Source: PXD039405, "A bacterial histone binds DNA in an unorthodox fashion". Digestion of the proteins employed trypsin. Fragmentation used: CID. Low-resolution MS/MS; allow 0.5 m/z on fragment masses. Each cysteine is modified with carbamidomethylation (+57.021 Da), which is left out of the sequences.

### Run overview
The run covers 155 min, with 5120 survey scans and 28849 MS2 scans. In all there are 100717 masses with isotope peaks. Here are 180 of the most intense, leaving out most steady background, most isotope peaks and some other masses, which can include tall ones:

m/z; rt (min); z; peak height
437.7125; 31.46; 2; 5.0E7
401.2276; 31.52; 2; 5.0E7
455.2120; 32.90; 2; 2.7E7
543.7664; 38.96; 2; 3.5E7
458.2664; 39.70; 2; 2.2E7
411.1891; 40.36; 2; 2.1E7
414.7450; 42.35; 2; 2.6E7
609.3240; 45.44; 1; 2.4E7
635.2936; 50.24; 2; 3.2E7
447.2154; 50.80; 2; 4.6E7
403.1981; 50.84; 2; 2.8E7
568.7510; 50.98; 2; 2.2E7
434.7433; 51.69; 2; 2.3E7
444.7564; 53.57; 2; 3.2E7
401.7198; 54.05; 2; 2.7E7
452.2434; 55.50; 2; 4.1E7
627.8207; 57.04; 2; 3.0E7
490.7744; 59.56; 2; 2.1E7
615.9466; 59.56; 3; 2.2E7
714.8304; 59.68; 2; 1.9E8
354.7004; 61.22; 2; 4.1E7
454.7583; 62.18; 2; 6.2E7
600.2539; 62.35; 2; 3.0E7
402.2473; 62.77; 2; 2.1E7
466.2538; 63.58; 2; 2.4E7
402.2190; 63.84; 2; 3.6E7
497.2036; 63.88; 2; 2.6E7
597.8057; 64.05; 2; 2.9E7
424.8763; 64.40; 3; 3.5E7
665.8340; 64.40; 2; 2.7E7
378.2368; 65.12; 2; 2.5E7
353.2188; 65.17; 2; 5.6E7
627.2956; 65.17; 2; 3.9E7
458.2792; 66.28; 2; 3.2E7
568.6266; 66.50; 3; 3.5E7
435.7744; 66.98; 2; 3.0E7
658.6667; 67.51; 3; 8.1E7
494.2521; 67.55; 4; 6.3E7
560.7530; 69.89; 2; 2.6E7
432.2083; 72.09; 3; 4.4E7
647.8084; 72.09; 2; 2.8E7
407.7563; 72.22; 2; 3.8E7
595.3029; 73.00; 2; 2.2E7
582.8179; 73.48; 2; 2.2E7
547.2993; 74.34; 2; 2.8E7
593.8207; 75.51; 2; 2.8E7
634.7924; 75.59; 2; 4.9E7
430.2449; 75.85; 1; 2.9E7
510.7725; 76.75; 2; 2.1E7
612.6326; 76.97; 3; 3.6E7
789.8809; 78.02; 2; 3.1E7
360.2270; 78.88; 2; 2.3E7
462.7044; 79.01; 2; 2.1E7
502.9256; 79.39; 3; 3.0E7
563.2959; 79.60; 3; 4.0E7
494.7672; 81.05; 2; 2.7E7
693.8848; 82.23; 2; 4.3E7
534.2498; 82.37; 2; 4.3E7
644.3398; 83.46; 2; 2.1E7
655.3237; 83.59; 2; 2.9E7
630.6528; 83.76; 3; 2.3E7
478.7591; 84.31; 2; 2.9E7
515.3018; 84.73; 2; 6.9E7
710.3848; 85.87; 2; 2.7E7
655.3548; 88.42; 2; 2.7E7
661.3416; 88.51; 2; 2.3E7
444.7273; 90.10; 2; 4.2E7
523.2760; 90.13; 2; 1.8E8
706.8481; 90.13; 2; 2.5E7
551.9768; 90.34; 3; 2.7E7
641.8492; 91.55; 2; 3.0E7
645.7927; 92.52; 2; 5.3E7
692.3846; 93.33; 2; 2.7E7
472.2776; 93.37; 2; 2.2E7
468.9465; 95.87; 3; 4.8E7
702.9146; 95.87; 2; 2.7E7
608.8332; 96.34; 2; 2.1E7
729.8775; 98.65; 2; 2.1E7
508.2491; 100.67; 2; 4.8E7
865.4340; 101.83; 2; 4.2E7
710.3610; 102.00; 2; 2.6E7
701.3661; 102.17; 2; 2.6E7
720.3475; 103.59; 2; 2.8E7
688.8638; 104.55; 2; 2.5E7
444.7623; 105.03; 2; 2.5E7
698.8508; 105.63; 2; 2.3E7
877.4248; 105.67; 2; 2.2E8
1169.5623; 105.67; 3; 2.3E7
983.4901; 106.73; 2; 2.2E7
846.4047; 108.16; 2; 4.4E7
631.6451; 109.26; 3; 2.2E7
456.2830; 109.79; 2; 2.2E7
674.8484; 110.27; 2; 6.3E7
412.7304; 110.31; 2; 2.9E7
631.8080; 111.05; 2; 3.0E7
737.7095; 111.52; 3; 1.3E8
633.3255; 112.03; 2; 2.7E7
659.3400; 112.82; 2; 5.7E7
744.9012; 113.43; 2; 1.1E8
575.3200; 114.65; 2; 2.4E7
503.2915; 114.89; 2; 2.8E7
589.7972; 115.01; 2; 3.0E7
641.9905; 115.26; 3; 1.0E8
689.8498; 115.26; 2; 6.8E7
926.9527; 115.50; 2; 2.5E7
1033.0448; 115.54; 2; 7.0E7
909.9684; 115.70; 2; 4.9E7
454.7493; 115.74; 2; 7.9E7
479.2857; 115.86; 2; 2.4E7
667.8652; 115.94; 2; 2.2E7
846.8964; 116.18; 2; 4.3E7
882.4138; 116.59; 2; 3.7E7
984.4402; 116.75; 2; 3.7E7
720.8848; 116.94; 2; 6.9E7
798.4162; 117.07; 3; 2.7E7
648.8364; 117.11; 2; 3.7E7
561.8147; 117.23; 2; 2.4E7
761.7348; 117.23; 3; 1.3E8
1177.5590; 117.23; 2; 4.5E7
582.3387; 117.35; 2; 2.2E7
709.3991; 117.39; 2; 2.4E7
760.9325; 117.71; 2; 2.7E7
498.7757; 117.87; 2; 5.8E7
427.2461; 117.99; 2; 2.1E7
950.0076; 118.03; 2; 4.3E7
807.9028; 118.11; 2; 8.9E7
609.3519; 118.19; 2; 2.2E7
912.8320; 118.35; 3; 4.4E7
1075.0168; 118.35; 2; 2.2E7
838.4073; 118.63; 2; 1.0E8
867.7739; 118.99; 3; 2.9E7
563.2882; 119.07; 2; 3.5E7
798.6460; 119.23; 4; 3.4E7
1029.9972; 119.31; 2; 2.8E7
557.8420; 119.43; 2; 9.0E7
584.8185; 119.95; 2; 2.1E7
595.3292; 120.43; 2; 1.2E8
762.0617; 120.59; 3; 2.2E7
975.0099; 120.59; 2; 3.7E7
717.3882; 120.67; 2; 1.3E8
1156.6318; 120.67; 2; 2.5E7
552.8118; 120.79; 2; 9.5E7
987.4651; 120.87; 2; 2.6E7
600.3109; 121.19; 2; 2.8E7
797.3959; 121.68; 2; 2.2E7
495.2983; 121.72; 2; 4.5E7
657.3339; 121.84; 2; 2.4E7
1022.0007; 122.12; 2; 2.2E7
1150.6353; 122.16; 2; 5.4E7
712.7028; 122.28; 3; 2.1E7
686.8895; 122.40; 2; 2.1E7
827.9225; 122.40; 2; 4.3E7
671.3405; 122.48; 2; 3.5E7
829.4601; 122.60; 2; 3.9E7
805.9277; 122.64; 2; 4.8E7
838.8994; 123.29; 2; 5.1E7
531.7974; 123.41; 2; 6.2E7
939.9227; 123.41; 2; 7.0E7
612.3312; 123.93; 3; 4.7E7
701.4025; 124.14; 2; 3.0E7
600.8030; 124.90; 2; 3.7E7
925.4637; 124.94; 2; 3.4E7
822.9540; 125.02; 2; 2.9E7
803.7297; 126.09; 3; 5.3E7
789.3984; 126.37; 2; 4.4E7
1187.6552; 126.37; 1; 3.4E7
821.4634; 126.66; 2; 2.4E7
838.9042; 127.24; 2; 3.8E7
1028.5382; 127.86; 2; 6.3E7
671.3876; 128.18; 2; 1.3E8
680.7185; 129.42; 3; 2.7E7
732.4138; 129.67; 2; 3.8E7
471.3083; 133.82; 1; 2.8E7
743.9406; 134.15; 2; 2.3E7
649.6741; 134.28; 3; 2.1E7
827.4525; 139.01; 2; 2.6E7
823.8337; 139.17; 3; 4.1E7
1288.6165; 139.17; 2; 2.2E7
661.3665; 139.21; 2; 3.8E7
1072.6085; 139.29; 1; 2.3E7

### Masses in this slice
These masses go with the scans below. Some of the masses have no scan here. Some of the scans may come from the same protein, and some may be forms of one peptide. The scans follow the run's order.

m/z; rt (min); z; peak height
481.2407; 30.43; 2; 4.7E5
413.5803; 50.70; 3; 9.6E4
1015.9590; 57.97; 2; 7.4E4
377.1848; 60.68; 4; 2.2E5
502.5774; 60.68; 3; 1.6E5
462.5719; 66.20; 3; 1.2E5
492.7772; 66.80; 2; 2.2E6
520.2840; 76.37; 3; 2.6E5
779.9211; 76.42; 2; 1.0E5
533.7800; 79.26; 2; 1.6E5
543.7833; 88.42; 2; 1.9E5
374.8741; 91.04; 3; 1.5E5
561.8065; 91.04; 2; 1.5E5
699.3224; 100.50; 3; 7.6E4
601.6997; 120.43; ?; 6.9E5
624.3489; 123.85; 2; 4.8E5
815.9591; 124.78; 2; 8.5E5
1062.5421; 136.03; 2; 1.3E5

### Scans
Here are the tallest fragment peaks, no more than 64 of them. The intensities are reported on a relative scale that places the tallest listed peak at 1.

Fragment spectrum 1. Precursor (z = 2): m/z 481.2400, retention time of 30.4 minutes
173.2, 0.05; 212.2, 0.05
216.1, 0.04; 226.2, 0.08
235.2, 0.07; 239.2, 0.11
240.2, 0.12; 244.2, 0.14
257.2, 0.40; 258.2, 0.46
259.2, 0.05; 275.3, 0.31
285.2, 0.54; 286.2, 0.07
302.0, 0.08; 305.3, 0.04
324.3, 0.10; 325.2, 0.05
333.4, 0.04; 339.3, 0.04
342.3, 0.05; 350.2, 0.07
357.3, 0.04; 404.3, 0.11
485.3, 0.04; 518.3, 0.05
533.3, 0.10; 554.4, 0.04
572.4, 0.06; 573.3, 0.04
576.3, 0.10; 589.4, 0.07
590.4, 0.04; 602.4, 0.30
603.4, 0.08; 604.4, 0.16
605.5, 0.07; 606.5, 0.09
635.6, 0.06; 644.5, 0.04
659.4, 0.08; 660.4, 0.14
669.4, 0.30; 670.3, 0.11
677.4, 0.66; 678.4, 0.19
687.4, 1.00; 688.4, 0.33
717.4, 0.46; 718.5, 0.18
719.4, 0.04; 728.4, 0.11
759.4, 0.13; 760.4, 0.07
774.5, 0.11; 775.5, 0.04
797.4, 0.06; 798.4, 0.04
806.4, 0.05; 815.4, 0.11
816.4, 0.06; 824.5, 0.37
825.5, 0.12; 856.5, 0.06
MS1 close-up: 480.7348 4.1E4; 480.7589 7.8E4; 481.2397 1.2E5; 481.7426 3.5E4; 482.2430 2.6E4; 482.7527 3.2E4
Peak identities:
- y2, 275.3
- y4++, 239.2
- y5, 576.3
- y6, 677.4
- y6++, 339.3
- y7, 824.5
- b2, 285.2
- b4, 485.3
- b5, 572.4
- b6, 687.4
- b7, 815.4
- y2-NH3, 258.2
- y6-NH3, 660.4
- y7-H2O, 806.4
- b5-H2O, 554.4
- b6-H2O, 669.4
- b7-H2O, 797.4
- a2, 257.2
- b6-H2O isotope, 670.3
- y6 isotope, 678.4
- b6 isotope, 688.4
- b7 isotope, 816.4
- y7 isotope, 825.5
Putative IDs:
1. HFTVSDQK, high
From: Probable Enterochelin esterase (Bd1622, Q6MMK6)

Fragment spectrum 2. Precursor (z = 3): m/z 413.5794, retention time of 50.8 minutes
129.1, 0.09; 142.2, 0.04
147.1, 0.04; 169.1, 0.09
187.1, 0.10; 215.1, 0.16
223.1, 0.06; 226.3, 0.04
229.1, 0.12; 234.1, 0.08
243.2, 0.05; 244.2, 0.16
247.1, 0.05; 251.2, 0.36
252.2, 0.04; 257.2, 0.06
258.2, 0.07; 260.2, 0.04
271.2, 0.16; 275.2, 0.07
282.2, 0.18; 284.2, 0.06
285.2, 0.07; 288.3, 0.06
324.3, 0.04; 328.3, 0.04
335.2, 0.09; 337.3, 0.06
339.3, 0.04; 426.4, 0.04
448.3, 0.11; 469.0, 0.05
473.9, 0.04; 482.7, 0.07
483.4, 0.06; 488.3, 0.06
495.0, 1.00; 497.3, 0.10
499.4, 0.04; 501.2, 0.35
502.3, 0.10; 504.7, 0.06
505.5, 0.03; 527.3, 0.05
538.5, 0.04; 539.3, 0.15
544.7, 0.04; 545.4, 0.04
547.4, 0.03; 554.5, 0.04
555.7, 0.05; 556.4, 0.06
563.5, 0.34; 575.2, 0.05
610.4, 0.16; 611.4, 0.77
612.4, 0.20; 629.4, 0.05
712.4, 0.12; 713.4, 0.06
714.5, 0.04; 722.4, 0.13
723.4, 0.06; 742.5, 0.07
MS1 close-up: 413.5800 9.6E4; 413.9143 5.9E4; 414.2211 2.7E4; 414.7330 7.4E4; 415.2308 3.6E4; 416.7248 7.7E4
Peak identities:
- y1, 147.1
- y2, 275.2
- y4, 501.2
- y5, 629.4
- y6, 742.5
- y8++, 495.0
- y9++, 563.5
- b2, 251.2
- b4, 497.3
- b5, 610.4
- y1-H2O, 129.1
- y2-H2O, 257.2
- y2-NH3, 258.2
- a2, 223.1
- y4 isotope, 502.3
Putative IDs:
1. LHFVLKPEQK, high
From: Uncharacterized protein (Bd2795, Q6MJI2)

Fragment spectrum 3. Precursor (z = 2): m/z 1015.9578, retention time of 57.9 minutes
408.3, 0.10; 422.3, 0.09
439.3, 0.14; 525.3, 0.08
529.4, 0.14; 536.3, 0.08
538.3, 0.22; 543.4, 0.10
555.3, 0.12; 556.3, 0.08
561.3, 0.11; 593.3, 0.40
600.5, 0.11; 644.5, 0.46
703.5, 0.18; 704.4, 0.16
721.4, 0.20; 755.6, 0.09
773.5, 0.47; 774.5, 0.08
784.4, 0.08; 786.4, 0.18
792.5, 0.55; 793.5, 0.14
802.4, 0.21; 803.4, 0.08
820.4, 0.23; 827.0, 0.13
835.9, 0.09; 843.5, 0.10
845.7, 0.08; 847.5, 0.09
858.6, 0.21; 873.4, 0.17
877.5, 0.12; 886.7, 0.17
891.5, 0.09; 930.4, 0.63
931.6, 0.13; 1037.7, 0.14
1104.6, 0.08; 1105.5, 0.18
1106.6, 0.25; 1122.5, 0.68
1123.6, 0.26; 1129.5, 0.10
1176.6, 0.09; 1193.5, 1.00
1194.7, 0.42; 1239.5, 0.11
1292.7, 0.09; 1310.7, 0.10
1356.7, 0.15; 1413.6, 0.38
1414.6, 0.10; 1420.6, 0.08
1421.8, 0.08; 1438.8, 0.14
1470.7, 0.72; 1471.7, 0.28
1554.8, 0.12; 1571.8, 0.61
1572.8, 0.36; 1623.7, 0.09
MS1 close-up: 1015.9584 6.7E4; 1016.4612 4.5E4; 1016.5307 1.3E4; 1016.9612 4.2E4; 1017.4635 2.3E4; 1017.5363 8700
Peak identities:
- y12, 1310.7
- y13, 1438.8
- y14++, 755.6
- y15, 1623.7
- b3, 408.3
- b5, 593.3
- b6, 721.4
- b14++, 784.4
- y8-NH3, 802.4
- y9-NH3, 930.4
- b6-H2O, 703.5
- y8-NH3 isotope, 803.4
- y9-NH3 isotope, 931.6
Putative IDs:
1. [Acetyl]-MSFNAKDM[Oxidation]TQGGQIASMR, very low
From: Coupling protein TraD (traD, P09130, Escherichia coli), if the peptide is right

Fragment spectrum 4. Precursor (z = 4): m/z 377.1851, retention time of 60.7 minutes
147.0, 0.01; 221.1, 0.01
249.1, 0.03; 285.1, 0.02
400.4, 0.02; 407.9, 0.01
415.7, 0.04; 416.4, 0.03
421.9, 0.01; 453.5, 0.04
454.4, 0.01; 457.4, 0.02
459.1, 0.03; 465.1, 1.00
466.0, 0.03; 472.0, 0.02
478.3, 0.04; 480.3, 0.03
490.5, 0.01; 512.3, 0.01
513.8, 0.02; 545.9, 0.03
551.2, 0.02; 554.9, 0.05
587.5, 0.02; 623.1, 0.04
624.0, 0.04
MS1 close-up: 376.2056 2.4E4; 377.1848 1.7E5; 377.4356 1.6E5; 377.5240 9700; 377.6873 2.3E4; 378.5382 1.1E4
Peak identities:
- y4, 480.3
- y9++, 554.9
- y11+++, 465.1
- b7++, 478.3
- y9-H2O++, 545.9
Putative IDs:
1. LFHEYQHAFADK, high
From: Uncharacterized protein (Bd2795, Q6MJI2)

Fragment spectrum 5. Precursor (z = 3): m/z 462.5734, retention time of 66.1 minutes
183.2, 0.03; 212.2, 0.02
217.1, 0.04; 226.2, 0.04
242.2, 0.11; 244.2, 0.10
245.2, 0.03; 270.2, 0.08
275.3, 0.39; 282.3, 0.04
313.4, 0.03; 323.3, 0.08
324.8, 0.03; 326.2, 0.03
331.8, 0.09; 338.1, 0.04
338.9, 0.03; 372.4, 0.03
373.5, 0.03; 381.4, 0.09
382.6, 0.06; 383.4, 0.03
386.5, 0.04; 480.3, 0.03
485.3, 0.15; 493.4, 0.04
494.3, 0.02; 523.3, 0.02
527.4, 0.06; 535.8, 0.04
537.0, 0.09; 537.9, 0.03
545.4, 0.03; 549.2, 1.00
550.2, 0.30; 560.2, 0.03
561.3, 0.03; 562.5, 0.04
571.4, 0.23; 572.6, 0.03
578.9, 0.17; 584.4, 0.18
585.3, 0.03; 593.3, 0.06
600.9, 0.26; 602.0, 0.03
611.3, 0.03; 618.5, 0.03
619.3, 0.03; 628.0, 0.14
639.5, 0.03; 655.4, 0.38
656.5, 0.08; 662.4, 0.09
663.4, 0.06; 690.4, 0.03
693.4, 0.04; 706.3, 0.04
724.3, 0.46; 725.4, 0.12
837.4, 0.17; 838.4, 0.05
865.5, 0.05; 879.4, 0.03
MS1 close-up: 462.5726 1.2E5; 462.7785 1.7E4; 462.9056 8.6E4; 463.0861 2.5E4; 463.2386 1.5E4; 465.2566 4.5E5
Peak identities:
- y2, 338.1
- y4, 549.2
- y4++, 275.3
- y5, 662.4
- y5++, 331.8
- y9++, 571.4
- y10++, 628.0
- b6, 724.3
- b7, 837.4
- a2, 217.1
- y6++ or y9+++, 381.4
- y4 isotope, 550.2
- b6 isotope, 725.4
- b7 isotope, 838.4
Putative IDs:
1. MINHEVLPNYR, high
From: Probable Enterochelin esterase (Bd1622, Q6MMK6)

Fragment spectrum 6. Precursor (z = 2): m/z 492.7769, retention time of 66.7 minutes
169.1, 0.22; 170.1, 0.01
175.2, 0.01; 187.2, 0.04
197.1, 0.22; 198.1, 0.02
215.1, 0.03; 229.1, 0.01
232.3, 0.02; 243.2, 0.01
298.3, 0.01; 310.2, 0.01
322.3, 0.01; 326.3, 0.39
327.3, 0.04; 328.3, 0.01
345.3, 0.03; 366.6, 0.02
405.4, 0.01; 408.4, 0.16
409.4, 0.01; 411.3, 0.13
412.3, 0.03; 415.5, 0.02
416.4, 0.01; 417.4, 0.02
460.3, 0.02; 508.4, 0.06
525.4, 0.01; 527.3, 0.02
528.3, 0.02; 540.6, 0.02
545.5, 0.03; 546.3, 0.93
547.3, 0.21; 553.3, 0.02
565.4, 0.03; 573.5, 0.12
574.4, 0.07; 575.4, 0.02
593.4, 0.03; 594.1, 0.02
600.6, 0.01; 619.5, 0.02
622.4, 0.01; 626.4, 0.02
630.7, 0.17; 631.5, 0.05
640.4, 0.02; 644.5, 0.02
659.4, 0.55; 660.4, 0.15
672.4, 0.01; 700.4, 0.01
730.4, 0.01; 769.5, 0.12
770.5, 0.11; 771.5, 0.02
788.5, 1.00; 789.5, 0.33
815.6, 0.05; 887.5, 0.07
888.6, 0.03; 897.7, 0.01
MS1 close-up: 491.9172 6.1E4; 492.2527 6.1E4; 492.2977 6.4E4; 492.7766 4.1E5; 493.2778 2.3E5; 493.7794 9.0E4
Peak identities: none made
Putative IDs: no peptide assigned

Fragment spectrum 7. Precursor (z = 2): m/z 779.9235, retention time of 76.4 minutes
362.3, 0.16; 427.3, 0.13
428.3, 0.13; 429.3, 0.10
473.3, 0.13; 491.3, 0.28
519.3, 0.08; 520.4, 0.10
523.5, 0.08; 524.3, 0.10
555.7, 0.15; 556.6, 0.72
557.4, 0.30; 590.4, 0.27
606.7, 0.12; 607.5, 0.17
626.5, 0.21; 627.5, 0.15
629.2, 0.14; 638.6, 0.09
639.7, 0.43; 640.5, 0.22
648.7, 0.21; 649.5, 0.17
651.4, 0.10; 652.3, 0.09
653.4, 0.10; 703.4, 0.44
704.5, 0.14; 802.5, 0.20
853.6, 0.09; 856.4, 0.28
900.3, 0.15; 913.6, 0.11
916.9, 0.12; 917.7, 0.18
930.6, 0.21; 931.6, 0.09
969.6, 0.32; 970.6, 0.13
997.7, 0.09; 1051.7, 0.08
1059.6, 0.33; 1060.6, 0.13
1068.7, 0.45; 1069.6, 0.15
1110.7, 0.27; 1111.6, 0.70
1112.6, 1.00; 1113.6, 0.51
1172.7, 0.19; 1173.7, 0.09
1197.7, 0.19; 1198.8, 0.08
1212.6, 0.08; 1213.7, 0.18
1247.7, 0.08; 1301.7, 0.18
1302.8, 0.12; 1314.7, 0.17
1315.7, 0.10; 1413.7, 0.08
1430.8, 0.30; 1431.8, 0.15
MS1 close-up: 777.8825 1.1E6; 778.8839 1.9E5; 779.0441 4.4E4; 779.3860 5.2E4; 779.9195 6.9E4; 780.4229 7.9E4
Peak identities:
- y3, 362.3
- y4, 491.3
- y5, 590.4
- y6, 703.4
- y7, 802.5
- y8, 930.6
- y9, 1059.6
- y10, 1172.7
- y11, 1301.7
- y11++, 651.4
- y12, 1430.8
- b5, 629.2
- b7, 856.4
- b8, 969.6
- b9, 1068.7
- b10, 1197.7
- y4-H2O, 473.3
- y8-NH3, 913.6
- b9-NH3, 1051.7
- y6 isotope, 704.5
- y8 isotope, 931.6
- b8 isotope, 970.6
- y9 isotope, 1060.6
- b9 isotope, 1069.6
- y10 isotope, 1173.7
- b10 isotope, 1198.8
- y11 isotope, 1302.8
- y12 isotope, 1431.8
Putative IDs:
1. KEEIEQVLVETNK, high
From: Uncharacterized protein (Bd2795, Q6MJI2)

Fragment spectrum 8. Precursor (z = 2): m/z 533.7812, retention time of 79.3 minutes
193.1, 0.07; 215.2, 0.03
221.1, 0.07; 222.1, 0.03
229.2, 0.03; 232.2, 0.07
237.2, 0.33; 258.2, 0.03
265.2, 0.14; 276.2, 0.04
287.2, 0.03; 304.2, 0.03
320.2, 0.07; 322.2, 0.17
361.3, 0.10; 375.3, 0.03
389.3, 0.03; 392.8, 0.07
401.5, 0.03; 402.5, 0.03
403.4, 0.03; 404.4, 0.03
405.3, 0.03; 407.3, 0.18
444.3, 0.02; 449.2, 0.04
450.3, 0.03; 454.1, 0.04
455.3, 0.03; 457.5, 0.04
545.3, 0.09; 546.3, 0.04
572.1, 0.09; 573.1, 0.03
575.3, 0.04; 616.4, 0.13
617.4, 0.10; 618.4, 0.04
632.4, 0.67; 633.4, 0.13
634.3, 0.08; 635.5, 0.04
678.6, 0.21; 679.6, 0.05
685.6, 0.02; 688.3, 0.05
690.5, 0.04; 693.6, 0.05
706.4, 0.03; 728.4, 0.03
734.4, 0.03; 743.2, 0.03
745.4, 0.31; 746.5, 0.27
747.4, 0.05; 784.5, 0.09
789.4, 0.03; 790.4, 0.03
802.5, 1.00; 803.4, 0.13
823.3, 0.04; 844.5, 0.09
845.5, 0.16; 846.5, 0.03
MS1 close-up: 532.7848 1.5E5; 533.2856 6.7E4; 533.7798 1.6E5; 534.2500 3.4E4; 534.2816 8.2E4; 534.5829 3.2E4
Peak identities:
- y2, 232.2
- y3, 361.3
- y6, 632.4
- y7, 745.4
- y8, 802.5
- b2, 265.2
- b3, 322.2
- b7, 706.4
- y2-NH3, 215.2
- y8-H2O, 784.5
- b3-H2O, 304.2
- b6-H2O, 575.3
- b7-H2O, 688.3
- a2, 237.2
- a4, 407.3
- y6 isotope, 633.4
- y8 isotope, 803.4
Putative IDs:
1. TYGLTGIEGR, high
From: Octanoyltransferase (lipB, Q6MPS6)

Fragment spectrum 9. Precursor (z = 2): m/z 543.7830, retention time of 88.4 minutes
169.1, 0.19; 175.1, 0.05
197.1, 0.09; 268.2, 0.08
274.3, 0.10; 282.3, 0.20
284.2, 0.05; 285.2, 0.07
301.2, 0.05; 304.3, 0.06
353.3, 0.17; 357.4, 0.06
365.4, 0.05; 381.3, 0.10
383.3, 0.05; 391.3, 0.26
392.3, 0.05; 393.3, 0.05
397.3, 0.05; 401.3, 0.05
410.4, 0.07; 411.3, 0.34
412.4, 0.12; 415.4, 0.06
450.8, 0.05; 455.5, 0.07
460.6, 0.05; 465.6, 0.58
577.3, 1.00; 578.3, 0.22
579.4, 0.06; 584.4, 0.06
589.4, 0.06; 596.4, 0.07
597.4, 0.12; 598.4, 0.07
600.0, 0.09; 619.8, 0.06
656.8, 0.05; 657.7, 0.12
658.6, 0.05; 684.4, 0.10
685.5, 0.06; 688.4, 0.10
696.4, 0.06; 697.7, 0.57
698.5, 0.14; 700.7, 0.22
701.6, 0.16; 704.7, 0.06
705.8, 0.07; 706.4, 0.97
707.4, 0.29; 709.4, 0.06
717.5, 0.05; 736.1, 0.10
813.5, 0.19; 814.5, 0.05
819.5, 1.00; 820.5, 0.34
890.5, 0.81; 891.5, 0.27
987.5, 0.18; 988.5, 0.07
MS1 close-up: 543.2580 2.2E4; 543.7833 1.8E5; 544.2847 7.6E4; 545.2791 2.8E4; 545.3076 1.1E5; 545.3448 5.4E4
Peak identities:
- y1, 175.1
- y2, 304.3
- y3, 391.3
- y4, 577.3
- y5, 706.4
- y6, 819.5
- y6++, 410.4
- y7, 890.5
- y8, 987.5
- b2, 197.1
- b3, 268.2
- b4, 381.3
- b6, 696.4
- y5-H2O, 688.4
- a2, 169.1
- a4, 353.3
- y3 isotope, 392.3
- y4 isotope, 578.3
- y5 isotope, 707.4
- y6 isotope, 820.5
- y7 isotope, 891.5
- y8 isotope, 988.5
Putative IDs:
1. VPALEWSER, high
From: Uncharacterized protein (Bd2795, Q6MJI2)

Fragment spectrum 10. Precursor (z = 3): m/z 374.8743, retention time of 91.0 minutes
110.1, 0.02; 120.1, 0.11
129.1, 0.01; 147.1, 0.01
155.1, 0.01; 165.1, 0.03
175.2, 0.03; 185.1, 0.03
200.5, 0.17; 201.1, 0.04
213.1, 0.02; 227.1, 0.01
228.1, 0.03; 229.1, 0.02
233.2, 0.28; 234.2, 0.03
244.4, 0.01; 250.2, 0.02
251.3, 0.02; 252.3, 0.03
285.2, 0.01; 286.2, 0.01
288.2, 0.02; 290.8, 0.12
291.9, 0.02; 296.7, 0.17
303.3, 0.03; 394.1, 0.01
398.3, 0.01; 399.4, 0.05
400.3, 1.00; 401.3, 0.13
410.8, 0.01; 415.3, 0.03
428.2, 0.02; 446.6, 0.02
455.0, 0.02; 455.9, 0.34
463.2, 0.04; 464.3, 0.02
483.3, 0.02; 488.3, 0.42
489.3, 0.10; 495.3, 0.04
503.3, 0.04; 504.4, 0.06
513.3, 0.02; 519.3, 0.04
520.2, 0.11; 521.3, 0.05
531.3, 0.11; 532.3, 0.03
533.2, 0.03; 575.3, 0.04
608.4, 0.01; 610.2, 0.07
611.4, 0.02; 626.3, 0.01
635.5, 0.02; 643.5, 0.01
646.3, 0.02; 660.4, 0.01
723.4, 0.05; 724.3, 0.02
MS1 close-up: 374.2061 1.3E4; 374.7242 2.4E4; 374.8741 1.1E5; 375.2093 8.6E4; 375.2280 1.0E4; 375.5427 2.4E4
Peak identities:
- y1, 175.2
- y2, 303.3
- y3, 400.3
- y3++, 200.5
- y6++, 399.4
- y7++, 455.9
- y8++, 504.4
- b2, 213.1
- b4, 463.2
- b5, 610.2
- b6, 723.4
- b5-H2O++, 296.7
- a2, 185.1
- imm(F), 120.1
- y3 isotope, 401.3
- b5 isotope, 611.4
- b6 isotope, 724.3
Putative IDs:
1. DPLHFLPQR, high
From: Probable Enterochelin esterase (Bd1622, Q6MMK6)

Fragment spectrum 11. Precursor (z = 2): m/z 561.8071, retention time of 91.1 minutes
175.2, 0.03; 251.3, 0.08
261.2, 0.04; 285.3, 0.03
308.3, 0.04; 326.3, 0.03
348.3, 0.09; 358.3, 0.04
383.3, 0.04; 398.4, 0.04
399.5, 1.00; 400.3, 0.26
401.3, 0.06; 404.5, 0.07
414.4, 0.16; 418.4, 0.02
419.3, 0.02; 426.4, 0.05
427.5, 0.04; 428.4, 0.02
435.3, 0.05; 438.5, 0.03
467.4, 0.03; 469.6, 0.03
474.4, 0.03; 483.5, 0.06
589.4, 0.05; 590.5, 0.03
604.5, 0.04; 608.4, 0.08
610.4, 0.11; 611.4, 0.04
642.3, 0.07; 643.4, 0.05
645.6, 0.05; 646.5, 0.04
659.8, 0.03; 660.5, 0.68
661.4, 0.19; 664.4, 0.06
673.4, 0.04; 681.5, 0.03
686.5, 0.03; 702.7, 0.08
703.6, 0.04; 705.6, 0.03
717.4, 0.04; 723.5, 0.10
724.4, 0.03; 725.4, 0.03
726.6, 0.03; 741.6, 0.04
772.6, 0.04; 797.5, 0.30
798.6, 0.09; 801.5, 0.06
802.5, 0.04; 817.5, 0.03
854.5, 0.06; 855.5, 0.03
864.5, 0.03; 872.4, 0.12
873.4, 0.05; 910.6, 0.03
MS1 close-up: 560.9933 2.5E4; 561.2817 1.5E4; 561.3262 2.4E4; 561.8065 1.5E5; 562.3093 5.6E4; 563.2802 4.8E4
The same neutral mass as scan 10, at another charge and at about the same time. Shared peaks include that scan's b5, b6, y1, y3 and y6++.
Peak identities:
- y1, 175.2
- y3, 400.3
- y5, 660.5
- y6, 797.5
- y6++, 399.5
- y7, 910.6
- b3, 326.3
- b5, 610.4
- b6, 723.5
- y2-H2O, 285.3
- b3-H2O, 308.3
- a4, 435.3
- y3 isotope, 401.3
- b5 isotope, 611.4
- y5 isotope, 661.4
- b6 isotope, 724.4
- y6 isotope, 798.6
Putative IDs:
1. DPLHFLPQR, high
From: Probable Enterochelin esterase (Bd1622, Q6MMK6)

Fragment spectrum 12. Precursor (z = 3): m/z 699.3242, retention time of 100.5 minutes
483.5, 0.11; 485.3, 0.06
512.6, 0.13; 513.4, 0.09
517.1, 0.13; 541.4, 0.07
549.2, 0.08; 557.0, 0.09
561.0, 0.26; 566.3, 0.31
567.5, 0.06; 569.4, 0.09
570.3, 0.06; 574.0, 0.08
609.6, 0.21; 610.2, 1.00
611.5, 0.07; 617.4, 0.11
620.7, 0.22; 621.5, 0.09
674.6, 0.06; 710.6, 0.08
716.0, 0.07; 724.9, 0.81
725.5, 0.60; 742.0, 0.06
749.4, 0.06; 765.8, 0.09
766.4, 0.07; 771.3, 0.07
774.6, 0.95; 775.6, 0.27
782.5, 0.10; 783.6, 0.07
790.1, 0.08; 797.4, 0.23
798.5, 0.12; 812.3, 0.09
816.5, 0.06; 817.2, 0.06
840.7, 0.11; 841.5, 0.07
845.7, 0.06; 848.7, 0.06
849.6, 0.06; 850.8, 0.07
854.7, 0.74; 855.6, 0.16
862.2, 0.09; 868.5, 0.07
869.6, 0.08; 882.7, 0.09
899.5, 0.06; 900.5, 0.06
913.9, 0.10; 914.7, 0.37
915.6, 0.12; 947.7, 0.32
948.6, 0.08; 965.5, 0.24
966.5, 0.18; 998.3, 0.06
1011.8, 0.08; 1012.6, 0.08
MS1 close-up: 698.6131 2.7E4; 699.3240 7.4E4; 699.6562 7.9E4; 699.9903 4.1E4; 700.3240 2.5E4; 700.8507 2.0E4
Peak identities:
- y5, 541.4
- y7, 725.5
- y8, 782.5
- y12++, 574.0
- y13++, 617.4
- y15++, 674.6
- y16++, 724.9
- y17++, 774.6
- y18++, 854.7
- y19++, 947.7
- b4, 549.2
- b6, 749.4
Putative IDs:
1. SDWCVTGGSSGGYGALHLGSK, high
From: Probable Enterochelin esterase (Bd1622, Q6MMK6)

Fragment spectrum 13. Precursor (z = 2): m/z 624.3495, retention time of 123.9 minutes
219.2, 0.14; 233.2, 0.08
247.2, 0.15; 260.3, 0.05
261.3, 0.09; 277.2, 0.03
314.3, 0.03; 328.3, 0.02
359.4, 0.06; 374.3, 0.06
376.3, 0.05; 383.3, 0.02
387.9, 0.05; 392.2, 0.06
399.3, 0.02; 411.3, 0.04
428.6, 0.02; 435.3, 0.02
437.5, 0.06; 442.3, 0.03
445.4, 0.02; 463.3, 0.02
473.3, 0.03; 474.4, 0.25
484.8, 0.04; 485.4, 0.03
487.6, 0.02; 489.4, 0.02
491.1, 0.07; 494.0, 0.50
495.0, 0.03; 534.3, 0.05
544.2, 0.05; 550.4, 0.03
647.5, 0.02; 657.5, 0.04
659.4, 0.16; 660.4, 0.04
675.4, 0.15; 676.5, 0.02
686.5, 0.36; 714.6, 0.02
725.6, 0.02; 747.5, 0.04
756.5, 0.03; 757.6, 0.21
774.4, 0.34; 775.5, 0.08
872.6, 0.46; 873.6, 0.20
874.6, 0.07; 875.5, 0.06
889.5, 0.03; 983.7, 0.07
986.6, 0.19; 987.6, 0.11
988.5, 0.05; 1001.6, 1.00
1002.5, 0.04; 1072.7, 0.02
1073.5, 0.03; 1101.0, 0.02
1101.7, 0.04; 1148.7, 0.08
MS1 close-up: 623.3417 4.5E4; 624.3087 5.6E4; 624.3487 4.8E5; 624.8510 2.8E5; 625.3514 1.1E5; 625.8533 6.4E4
Peak identities:
- y2, 260.3
- y3, 359.4
- y4, 474.4
- y6, 686.5
- y7, 757.6
- y8, 872.6
- y9, 1001.6
- y10, 1148.7
- b2, 247.2
- b3, 376.3
- b4, 491.1
- b6, 675.4
- b7, 774.4
- b8, 889.5
- b9, 988.5
- b10, 1101.7
- y9-H2O, 983.7
- b4-H2O, 473.3
- b6-H2O, 657.5
- b7-H2O, 756.5
- a2, 219.2
- a4, 463.3
- a5, 534.3
- b6 isotope, 676.5
- b7 isotope, 775.5
- y8 isotope, 873.6
- y9 isotope, 1002.5
Putative IDs:
1. VFEDAIVDVLK, high
From: Octanoyltransferase (lipB, Q6MPS6)

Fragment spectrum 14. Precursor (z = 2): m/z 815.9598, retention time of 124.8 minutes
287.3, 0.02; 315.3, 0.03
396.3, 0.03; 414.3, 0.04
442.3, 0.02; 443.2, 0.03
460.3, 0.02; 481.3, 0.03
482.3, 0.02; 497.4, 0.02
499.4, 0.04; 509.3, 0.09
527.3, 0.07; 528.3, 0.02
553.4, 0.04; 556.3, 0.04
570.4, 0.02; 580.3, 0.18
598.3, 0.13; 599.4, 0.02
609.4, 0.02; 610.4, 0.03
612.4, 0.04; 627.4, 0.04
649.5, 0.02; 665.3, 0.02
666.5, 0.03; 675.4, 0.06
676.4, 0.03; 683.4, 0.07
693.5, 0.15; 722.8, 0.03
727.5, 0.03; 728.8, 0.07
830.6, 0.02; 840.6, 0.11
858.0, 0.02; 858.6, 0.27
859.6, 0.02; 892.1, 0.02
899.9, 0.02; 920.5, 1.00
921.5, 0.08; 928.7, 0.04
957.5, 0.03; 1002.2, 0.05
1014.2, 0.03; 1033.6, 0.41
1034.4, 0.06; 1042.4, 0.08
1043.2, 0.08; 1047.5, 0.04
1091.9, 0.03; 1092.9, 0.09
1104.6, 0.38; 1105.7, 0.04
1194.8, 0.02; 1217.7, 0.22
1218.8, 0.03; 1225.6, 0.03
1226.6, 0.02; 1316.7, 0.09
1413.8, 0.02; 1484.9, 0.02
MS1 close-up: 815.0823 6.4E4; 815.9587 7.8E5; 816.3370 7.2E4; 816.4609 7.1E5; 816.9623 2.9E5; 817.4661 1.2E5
Peak identities:
- y4, 460.3
- y8, 920.5
- y9, 1033.6
- y10, 1104.6
- y11, 1217.7
- y11++, 609.4
- y12, 1316.7
- b4, 315.3
- b5, 414.3
- b6, 527.3
- b7, 598.3
- b9, 858.6
- b11, 1042.4
- b14, 1413.8
- b15, 1484.9
- y4-H2O, 442.3
- y4-NH3, 443.2
- b5-H2O, 396.3
- b6-H2O, 509.3
- b7-H2O, 580.3
- b8-H2O, 693.5
- b9-H2O, 840.6
- a4, 287.3
- a6, 499.4
- a7, 570.4
- a8, 683.4
- b6 isotope, 528.3
- b7 isotope, 599.4
- b9 isotope, 859.6
- y8 isotope, 921.5
- y9 isotope, 1034.4
- y10 isotope, 1105.7
- y11 isotope, 1218.8
Putative IDs:
1. TGGVVLALFPSEELAK, high
From: VOC domain-containing protein (Bd3632, Q6MHB8)

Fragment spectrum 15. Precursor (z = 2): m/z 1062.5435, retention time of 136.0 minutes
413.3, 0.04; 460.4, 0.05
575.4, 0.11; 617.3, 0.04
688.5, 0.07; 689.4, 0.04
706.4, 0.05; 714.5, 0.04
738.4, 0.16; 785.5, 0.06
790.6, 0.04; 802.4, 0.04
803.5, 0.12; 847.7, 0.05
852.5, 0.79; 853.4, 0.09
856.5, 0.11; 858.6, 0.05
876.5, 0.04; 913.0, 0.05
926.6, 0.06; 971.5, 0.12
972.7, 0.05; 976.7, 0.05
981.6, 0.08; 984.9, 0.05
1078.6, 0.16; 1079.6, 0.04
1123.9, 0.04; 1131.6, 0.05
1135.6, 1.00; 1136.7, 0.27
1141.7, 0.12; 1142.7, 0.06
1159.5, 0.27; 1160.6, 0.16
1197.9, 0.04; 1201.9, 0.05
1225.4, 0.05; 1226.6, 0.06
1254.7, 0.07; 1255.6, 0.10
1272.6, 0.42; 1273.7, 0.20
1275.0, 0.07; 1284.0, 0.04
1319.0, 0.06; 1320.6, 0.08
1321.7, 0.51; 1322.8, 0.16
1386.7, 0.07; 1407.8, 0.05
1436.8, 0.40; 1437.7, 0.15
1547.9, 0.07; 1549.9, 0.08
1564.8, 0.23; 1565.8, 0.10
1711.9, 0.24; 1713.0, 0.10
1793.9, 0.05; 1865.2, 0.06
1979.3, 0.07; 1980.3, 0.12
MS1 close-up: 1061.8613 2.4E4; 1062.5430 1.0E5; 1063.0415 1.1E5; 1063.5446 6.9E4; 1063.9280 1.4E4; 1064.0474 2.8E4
Peak identities:
- y4, 460.4
- y5, 575.4
- y6, 738.4
- y7, 852.5
- y9, 1078.6
- y10, 1135.6
- y11, 1321.7
- y12, 1436.8
- y13, 1564.8
- y14, 1711.9
- y14++, 856.5
- y15++, 913.0
- b4, 413.3
- b6, 688.5
- b7, 803.5
- b10, 1159.5
- b11, 1272.6
- b12, 1386.7
- b13, 1549.9
- b15, 1793.9
- b7-H2O, 785.5
- b8-H2O, 971.5
- b10-H2O, 1141.7
- b11-H2O, 1254.7
- b11-NH3, 1255.6
- a10, 1131.6
- y7 isotope, 853.4
- b8-H2O isotope, 972.7
- y9 isotope, 1079.6
- y10 isotope, 1136.7
- b10 isotope, 1160.6
- b11 isotope, 1273.7
- y11 isotope, 1322.8
- y12 isotope, 1437.7
- y13 isotope, 1565.8
- y14 isotope, 1713.0
Putative IDs:
1. ADLIFQDWGLINYDEALK, high
From: Octanoyltransferase (lipB, Q6MPS6)

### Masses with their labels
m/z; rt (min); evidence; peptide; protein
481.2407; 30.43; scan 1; HFTVSDQK; Probable Enterochelin esterase (Q6MMK6)
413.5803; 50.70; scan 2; LHFVLKPEQK; Uncharacterized protein (Q6MJI2)
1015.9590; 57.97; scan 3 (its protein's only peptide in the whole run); [Acetyl]-MSFNAKDM[Oxidation]TQGGQIASMR (only a guess); traD, if the peptide is right (rests on one peptide)
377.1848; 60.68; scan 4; LFHEYQHAFADK; Uncharacterized protein (Q6MJI2)
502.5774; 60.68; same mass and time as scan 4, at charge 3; LFHEYQHAFADK; Uncharacterized protein (Q6MJI2)
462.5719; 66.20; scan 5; MINHEVLPNYR; Probable Enterochelin esterase (Q6MMK6)
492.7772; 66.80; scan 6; unknown; -
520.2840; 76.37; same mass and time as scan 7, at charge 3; KEEIEQVLVETNK; Uncharacterized protein (Q6MJI2)
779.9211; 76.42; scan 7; KEEIEQVLVETNK; Uncharacterized protein (Q6MJI2)
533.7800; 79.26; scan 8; TYGLTGIEGR; lipB
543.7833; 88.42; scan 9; VPALEWSER; Uncharacterized protein (Q6MJI2)
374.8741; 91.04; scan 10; DPLHFLPQR; Probable Enterochelin esterase (Q6MMK6)
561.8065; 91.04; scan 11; DPLHFLPQR; Probable Enterochelin esterase (Q6MMK6)
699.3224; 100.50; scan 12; SDWCVTGGSSGGYGALHLGSK; Probable Enterochelin esterase (Q6MMK6)
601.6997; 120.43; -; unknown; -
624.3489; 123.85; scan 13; VFEDAIVDVLK; lipB
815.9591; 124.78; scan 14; TGGVVLALFPSEELAK; VOC domain-containing protein (Q6MHB8)
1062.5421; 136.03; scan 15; ADLIFQDWGLINYDEALK; lipB

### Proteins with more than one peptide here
- Scans 1, 5, 10, 11 and 12: 4 peptides of Probable Enterochelin esterase (Bd1622, Q6MMK6). These scans cover residues 1-11, 136-164 and 264-272 of its 340 residues.
- Scans 2, 4, 7 and 9: 4 peptides of Uncharacterized protein (Bd2795, Q6MJI2). These scans cover residues 44-53, 205-217, 229-237 and 261-272 of its 299 residues.
- Scans 8, 13 and 15: 3 peptides of Octanoyltransferase (lipB, Q6MPS6). These scans cover residues 2-19 and 107-127 of its 219 residues.